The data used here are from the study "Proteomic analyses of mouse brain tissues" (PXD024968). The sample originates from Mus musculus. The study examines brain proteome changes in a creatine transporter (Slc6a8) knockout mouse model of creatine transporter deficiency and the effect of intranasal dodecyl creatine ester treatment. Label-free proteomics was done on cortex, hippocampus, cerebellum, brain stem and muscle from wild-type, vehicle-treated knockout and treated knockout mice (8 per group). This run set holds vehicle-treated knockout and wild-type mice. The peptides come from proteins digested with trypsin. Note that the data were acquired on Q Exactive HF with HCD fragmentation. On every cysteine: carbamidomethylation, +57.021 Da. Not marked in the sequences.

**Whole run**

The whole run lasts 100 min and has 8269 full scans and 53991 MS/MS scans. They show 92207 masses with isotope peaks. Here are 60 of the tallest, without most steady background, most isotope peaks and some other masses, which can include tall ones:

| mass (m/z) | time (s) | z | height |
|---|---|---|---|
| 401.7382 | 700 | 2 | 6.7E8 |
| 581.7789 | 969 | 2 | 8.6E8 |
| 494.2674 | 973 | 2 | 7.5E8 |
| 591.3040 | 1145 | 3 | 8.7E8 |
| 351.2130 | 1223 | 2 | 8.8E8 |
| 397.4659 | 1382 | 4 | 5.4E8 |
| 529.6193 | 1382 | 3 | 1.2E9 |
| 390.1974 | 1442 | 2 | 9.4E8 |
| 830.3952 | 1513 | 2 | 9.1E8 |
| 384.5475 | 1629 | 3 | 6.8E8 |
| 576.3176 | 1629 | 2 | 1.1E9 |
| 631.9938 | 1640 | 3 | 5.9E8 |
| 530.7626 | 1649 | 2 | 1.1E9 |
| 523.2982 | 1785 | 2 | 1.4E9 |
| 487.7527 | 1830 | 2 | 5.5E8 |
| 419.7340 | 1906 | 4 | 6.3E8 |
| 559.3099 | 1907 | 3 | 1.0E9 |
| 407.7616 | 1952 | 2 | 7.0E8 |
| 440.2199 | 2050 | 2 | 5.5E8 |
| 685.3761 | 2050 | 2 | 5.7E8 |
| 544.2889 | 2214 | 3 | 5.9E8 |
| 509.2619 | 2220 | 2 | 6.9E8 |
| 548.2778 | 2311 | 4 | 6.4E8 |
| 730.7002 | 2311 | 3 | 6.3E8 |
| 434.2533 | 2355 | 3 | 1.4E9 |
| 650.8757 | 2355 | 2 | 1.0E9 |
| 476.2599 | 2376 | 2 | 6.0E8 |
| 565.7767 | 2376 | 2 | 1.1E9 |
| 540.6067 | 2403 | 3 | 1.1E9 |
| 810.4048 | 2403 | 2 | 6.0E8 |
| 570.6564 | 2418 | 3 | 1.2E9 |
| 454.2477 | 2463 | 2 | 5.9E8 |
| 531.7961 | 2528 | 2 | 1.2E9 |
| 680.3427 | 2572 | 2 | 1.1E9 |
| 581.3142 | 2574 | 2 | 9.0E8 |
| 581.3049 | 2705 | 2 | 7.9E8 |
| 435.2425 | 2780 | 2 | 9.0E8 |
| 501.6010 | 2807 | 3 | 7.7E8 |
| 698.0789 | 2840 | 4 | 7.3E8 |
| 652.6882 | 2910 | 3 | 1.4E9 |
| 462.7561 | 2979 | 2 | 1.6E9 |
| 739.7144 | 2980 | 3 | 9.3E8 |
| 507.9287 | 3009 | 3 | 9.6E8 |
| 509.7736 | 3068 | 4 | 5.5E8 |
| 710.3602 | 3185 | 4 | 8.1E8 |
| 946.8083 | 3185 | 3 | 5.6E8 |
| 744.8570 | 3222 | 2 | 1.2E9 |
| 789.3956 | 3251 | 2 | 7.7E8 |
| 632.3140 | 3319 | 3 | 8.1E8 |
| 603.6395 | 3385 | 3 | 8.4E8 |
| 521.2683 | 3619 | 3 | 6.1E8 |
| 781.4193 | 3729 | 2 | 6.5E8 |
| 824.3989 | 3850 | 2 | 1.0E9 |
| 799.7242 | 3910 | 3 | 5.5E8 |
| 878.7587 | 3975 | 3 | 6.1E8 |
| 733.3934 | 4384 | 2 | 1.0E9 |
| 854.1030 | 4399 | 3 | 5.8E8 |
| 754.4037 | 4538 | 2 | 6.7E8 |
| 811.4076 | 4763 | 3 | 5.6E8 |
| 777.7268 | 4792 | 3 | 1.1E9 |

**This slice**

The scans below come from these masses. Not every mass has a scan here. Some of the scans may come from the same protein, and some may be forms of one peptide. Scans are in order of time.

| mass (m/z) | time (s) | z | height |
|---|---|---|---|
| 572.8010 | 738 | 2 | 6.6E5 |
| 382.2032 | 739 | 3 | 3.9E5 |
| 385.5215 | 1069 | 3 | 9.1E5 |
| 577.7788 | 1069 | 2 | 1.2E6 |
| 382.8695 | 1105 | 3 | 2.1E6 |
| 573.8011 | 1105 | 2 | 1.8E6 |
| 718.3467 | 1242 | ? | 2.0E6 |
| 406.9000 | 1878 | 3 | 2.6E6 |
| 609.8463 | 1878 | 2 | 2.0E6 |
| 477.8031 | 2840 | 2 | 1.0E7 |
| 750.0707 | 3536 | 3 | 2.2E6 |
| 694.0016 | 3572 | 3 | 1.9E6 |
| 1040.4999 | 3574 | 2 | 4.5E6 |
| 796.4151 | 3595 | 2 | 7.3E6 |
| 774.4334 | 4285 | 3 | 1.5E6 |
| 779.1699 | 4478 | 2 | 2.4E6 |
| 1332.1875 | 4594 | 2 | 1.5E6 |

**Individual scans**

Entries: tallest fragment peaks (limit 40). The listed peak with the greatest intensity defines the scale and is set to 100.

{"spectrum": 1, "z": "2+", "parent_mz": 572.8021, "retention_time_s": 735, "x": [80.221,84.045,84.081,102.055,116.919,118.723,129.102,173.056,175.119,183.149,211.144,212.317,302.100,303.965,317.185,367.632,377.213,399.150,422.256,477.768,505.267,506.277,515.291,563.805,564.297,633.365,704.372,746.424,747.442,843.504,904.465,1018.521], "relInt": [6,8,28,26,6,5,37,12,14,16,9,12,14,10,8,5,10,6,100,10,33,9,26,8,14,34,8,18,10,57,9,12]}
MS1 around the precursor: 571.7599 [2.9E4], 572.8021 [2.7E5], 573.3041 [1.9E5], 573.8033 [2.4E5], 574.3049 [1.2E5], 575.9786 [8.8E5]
Peak annotations: 175.119 -> y1 +R; 377.213 -> y3 +TT; 505.267 -> y4 +Q; 633.365 -> y5 +K; 317.185 -> y5^2; 843.504 -> y7 +PL; 422.256 -> y7^2; 515.291 -> y9^2 +GE; 173.056 -> b2 +DG; 302.100 -> b3 +E; 399.150 -> b4 +P; 477.768 -> y8-H2O^2; 506.277 -> y9-H2O^2; 563.805 -> precursor-H2O^2; 564.297 -> precursor-NH3^2; 183.149 -> internal PL-CO; 211.144 -> internal PL; 84.045 -> imm. E-H2O; 84.081 -> imm. K-NH3; 102.055 -> imm. E
Top hit: DGEPLKQTTR [very high, 99%]
Protein: Titin (Ttn, A2ASS6)

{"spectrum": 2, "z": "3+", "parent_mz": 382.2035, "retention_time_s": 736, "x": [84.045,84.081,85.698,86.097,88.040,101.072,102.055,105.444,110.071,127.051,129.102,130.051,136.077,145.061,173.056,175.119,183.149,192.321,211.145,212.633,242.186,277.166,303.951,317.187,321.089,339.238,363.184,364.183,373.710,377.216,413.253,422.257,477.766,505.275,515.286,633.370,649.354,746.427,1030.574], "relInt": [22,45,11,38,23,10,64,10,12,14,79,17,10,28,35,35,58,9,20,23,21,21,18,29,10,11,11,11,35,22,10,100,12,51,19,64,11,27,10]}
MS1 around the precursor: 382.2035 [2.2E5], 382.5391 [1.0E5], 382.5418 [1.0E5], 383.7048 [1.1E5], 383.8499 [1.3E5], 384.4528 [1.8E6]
Same neutral mass as scan 1, in a different charge state and at about the same time. The peaks in common include scan 1's b2, y1, y3, y4, y5, y5^2, y7^2 and y9^2.
Peak annotations: 175.119 -> y1 +R; 377.216 -> y3 +TT; 505.275 -> y4 +Q; 633.370 -> y5 +K; 317.187 -> y5^2; 422.257 -> y7^2 +PL; 515.286 -> y9^2 +GE; 173.056 -> b2 +DG; 413.253 -> y7-H2O^2; 477.766 -> y8-H2O^2; 88.040 -> a1; 145.061 -> a2; 183.149 -> internal PL-CO; 211.145 -> internal PL; 242.186 -> internal LK; 339.238 -> internal PLK; 84.045 -> imm. E-H2O; 84.081 -> imm. K-NH3; 86.097 -> imm. L/I; 101.072 -> imm. Q; 102.055 -> imm. E
Top hit: DGEPLKQTTR [very high, 99%]
Protein: Titin (Ttn, A2ASS6)

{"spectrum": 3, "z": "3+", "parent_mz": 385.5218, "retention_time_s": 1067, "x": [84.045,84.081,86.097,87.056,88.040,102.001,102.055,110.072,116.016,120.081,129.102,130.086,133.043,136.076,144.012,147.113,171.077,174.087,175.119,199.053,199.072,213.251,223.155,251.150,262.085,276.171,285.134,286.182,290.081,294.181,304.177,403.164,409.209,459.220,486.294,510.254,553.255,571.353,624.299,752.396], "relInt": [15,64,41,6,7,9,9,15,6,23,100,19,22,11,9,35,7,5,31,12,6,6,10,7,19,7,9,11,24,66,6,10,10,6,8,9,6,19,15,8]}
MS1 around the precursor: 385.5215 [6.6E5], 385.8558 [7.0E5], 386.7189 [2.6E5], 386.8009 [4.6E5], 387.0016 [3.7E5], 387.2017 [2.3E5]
Peak annotations: 147.113 -> y1 +K; 294.181 -> y2 +F; 409.209 -> y3 +D; 510.254 -> y4 +T; 624.299 -> y5 +N; 752.396 -> y6 +K; 290.081 -> b2 +CE; 403.164 -> b3 +I; 129.102 -> y1-H2O; 130.086 -> y1-NH3; 276.171 -> y2-H2O; 133.043 -> a1; 262.085 -> a2; 459.220 -> internal KNTD; 84.045 -> imm. E-H2O; 84.081 -> imm. K-NH3; 86.097 -> imm. L/I; 87.056 -> imm. N; 88.040 -> imm. D; 102.055 -> imm. E; 120.081 -> imm. F
Top hit: CEIKNTDFK [very high, 99%]
Protein: Titin (Ttn, A2ASS6)

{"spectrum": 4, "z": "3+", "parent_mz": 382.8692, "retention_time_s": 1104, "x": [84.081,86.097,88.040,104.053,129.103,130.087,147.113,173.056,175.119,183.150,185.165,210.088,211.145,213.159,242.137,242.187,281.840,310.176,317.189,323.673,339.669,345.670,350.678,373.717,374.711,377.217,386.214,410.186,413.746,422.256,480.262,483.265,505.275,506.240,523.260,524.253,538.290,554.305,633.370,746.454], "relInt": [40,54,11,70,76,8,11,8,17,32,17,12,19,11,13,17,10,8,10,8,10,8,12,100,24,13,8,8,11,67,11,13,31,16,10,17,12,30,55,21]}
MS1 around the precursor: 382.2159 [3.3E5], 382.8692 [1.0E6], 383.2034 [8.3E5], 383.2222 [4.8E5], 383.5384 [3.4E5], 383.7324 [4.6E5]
Peak annotations: 175.119 -> y1 +R; 377.217 -> y3 +TT; 505.275 -> y4 +Q; 633.370 -> y5 +K; 317.189 -> y5^2; 746.454 -> y6 +L; 422.256 -> y7^2 +P; 281.840 -> y7^3; 173.056 -> b2 +DG; 413.746 -> y7-NH3^2; 88.040 -> a1; 84.081 -> imm. K-NH3; 86.097 -> imm. L/I; 104.053 -> imm. M
Top hit: DGMPLKQTTR [very high, 99%]
Protein: Titin (Ttn, A2ASS6)

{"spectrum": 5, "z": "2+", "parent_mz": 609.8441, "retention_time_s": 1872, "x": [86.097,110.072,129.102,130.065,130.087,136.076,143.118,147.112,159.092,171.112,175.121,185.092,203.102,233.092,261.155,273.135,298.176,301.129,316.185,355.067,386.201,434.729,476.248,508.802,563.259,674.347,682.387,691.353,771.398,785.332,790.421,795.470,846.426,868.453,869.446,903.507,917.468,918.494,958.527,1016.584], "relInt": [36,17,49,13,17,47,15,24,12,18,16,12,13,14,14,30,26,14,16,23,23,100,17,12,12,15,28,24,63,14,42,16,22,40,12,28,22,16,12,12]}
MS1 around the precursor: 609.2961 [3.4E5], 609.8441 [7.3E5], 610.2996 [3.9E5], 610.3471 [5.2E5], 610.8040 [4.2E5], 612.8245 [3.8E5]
Peak annotations: 175.121 -> y1 +R; 563.259 -> y4 +DCI; 691.353 -> y5 +K; 790.421 -> y6 +V; 903.507 -> y7 +I; 1016.584 -> y8 +L; 508.802 -> y8^2; 203.102 -> b2 +TT; 316.185 -> b3 +L; 185.092 -> b2-H2O; 298.176 -> b3-H2O; 86.097 -> imm. L/I
Top hit: TTLIVKDCIR [high, 90%]
Protein: Titin (Ttn, A2ASS6)

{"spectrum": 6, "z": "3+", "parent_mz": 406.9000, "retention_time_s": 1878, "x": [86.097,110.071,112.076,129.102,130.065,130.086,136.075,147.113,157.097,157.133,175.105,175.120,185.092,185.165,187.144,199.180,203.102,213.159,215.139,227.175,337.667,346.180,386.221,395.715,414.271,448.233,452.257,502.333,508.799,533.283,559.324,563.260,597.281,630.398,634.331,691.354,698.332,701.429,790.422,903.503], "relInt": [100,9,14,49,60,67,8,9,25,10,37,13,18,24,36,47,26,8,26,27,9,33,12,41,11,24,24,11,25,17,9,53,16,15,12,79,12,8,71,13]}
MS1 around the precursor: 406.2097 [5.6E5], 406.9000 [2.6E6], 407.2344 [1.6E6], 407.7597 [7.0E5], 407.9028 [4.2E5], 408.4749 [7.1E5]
Same neutral mass as scan 5, at another charge and at about the same time. Recurring here: that scan's b2, y1, y4, y5, y6, y7 and y8^2.
Peak annotations: 175.120 -> y1 +R; 448.233 -> y3 +CI; 563.260 -> y4 +D; 691.354 -> y5 +K; 346.180 -> y5^2; 790.422 -> y6 +V; 395.715 -> y6^2; 903.503 -> y7 +I; 452.257 -> y7^2; 508.799 -> y8^2 +L; 559.324 -> y9^2 +T; 203.102 -> b2 +TT; 337.667 -> y5-NH3^2; 185.092 -> b2-H2O; 175.105 -> a2; 185.165 -> internal IV-CO; 187.144 -> internal TL-CO; 199.180 -> internal LI-CO; 213.159 -> internal IV; 215.139 -> internal TL; 227.175 -> internal LI; 86.097 -> imm. L/I
Top hit: TTLIVKDCIR [very high, 99%]
Protein: Titin (Ttn, A2ASS6)

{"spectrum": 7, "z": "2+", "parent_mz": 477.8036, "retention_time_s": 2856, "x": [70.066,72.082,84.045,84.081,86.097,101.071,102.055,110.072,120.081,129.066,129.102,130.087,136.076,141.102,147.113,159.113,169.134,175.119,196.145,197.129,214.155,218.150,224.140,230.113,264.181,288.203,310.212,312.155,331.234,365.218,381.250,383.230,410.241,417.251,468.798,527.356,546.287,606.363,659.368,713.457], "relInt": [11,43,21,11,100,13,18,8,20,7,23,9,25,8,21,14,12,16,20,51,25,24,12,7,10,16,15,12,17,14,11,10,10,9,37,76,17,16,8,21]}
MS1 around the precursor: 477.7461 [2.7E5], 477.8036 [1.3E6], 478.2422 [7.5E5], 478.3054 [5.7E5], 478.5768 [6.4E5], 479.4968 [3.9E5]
Peak annotations: 147.113 -> y1 +K; 218.150 -> y2 +A; 331.234 -> y3 +I; 527.356 -> y5 +PV; 264.181 -> y5^2; 713.457 -> y7 +SV; 129.102 -> y1-H2O; 130.087 -> y1-NH3; 224.140 -> b2-H2O; 312.155 -> b3-NH3; 410.241 -> b4-H2O; 606.363 -> b6-H2O; 101.071 -> a1; 214.155 -> a2; 468.798 -> precursor-H2O^2; 169.134 -> internal VP-CO; 197.129 -> internal VP; 310.212 -> internal PVI; 381.250 -> internal PVIA; 383.230 -> internal SVPV; 70.066 -> imm. P; 72.082 -> imm. V; 84.045 -> imm. Q-NH3; 84.081 -> imm. K-NH3; 86.097 -> imm. L/I
Top hit: QLSVPVIAK [very high, 99%]
Protein: Titin (Ttn, A2ASS6)

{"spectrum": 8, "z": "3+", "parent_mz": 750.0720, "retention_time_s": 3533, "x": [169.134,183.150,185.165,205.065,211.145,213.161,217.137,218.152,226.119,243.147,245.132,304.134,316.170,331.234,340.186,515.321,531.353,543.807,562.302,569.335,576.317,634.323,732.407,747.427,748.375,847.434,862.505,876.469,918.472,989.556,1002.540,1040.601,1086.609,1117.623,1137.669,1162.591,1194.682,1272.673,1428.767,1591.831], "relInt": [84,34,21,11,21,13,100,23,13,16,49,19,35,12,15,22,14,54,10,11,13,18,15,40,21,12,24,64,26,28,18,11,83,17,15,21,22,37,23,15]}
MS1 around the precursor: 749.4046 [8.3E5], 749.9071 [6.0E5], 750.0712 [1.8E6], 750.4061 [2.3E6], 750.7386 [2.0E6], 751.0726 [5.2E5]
Peak annotations: 218.152 -> y2 +AK; 331.234 -> y3 +I; 531.353 -> y5 +SL; 747.427 -> y7 +SE; 876.469 -> y8 +E; 989.556 -> y9 +L; 1086.609 -> y10 +P; 543.807 -> y10^2; 1272.673 -> y12 +GE; 1428.767 -> y14 +GV; 1591.831 -> y15 +Y; 1002.540 -> y19^2; 245.132 -> b2 +IM; 316.170 -> b3 +A; 1162.591 -> b11; 217.137 -> a2; 183.150 -> internal PL-CO; 211.145 -> internal PL; 243.147 -> internal NK; 340.186 -> internal EPL
Top hit: IMAVNKYGVGEPLESESLIAK [very high, 99%]
Protein: Titin (Ttn, A2ASS6)
Looks chimeric with: M[Oxidation]GVGPPLDSIPTVAK/2 at m/z 749.40, with 205.065 -> b2; 304.134 -> b3; 515.321 -> y5; 1040.601 -> y10; 1194.682 -> y12

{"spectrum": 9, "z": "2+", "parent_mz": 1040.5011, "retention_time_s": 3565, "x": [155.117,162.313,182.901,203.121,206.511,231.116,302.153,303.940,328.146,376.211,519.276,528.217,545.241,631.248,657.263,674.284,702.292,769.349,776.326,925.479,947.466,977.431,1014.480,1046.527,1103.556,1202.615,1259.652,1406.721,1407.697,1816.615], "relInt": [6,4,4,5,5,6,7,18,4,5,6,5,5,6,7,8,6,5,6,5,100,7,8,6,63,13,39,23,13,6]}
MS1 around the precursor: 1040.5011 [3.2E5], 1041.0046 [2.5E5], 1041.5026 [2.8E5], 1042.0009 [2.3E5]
Peak annotations: 519.276 -> y5; 947.466 -> y9; 1046.527 -> y10 +V; 1103.556 -> y11 +G; 1202.615 -> y12 +V; 1259.652 -> y13 +G; 1406.721 -> y14 +F; 231.116 -> b2 +VM; 302.153 -> b3 +A; 545.241 -> b5 +EN; 674.284 -> b6 +E; 977.431 -> b9 +FGV; 528.217 -> b5-NH3; 657.263 -> b6-NH3; 203.121 -> a2
Top hit: VMAENEFGVGVPTETSDAVK [very high, 99%]
Protein: Titin (Ttn, A2ASS6)

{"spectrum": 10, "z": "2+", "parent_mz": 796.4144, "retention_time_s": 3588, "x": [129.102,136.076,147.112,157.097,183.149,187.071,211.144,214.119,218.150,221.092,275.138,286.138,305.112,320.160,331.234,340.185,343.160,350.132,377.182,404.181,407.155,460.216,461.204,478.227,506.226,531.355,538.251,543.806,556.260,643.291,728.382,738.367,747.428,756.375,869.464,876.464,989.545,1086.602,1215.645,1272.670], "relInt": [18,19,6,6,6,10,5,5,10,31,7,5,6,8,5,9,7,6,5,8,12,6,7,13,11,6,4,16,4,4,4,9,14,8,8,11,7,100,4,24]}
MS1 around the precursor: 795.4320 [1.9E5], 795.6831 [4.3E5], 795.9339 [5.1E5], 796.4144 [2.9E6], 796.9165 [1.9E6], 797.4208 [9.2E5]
Against scan 8, this peptide measures about 656.38 Da lighter. Recurring here: that scan's y3, y5, y7, y8, y9, y10, y10^2 and y12.
Peak annotations: 147.112 -> y1 +K; 218.150 -> y2 +A; 331.234 -> y3 +I; 531.355 -> y5 +SL; 747.428 -> y7 +SE; 876.464 -> y8 +E; 989.545 -> y9 +L; 1086.602 -> y10 +P; 543.806 -> y10^2; 1215.645 -> y11 +E; 1272.670 -> y12 +G; 221.092 -> b2 +YG; 320.160 -> b3 +V; 377.182 -> b4 +G; 506.226 -> b5 +E; 129.102 -> y1-H2O; 478.227 -> a5; 157.097 -> internal GV; 183.149 -> internal PL-CO; 187.071 -> internal GE; 211.144 -> internal PL; 214.119 -> internal GVG; 286.138 -> internal VGE; 340.185 -> internal EPL; 343.160 -> internal GVGE; 556.260 -> internal PLESE; 643.291 -> internal PLESES; 136.076 -> imm. Y
Top hit: YGVGEPLESESLIAK [very high, 99%]
Protein: Titin (Ttn, A2ASS6)

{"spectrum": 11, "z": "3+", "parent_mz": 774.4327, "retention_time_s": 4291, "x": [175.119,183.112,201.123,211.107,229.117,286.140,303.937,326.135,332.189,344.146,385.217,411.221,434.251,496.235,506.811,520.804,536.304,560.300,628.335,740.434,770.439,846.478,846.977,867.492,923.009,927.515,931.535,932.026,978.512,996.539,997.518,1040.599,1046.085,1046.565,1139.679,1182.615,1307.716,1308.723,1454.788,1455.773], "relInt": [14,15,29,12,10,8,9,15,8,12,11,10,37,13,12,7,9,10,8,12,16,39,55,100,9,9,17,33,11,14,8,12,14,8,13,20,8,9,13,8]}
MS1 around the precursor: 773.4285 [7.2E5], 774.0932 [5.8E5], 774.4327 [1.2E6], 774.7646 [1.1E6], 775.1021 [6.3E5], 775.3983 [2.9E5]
Peak annotations: 332.189 -> y4; 560.300 -> y6 +ID; 770.439 -> y8 +PI; 867.492 -> y9 +P; 434.251 -> y9^2; 996.539 -> y10 +E; 1182.615 -> y11 +W; 229.117 -> b2 +EV; 385.217 -> b3 +R; 628.335 -> b5 +KD; 927.515 -> b8 +SVL; 1040.599 -> b9 +L; 520.804 -> b9^2; 1139.679 -> b10 +V; 1454.788 -> b12 +WE; 978.512 -> y10-H2O; 211.107 -> b2-H2O; 1307.716 -> b11-H2O; 1308.723 -> b11-NH3; 201.123 -> a2; 286.140 -> internal IDG; 536.304 -> internal PPIID
Top hit: EVRKDSVLLVWEPPIIDGGAK [very high, 99%]
Protein: Titin (Ttn, A2ASS6)

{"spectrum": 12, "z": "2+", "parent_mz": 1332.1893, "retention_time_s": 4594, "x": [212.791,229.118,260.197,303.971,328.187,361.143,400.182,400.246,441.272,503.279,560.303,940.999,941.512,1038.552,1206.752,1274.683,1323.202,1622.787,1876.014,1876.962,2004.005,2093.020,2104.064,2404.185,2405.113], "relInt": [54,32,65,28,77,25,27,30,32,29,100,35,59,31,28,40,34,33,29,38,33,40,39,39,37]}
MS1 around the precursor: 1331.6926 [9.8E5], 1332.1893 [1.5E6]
Peak annotations: -
Top hit: no confident match

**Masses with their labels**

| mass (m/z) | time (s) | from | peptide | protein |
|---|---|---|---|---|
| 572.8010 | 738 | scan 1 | DGEPLKQTTR | Ttn |
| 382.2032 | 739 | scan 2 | DGEPLKQTTR | Ttn |
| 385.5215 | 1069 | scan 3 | CEIKNTDFK | Ttn |
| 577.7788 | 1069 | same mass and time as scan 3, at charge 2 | CEIKNTDFK | Ttn |
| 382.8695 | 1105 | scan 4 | DGMPLKQTTR | Ttn |
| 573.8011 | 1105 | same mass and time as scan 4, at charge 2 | DGMPLKQTTR | Ttn |
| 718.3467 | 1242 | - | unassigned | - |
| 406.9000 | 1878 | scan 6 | TTLIVKDCIR | Ttn |
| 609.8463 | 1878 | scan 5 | TTLIVKDCIR | Ttn |
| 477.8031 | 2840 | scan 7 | QLSVPVIAK | Ttn |
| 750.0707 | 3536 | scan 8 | IMAVNKYGVGEPLESESLIAK | Ttn |
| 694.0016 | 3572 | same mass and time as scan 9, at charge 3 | VMAENEFGVGVPTETSDAVK | Ttn |
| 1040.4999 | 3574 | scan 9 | VMAENEFGVGVPTETSDAVK | Ttn |
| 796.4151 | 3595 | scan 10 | YGVGEPLESESLIAK | Ttn |
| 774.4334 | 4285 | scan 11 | EVRKDSVLLVWEPPIIDGGAK | Ttn |
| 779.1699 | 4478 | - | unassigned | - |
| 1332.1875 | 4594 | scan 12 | unassigned | - |

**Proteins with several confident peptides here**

- Scans 1, 2, 3, 4, 5, 6, 7, 8, 9, 10 and 11: 9 peptides of Titin (Ttn, A2ASS6). These scans cover residues 23923-23931, 24500-24520, 25055-25064, 25461-25469, 25915-25935, 25978-25997, 26137-26146 and 26553-26562 of its 35213 residues.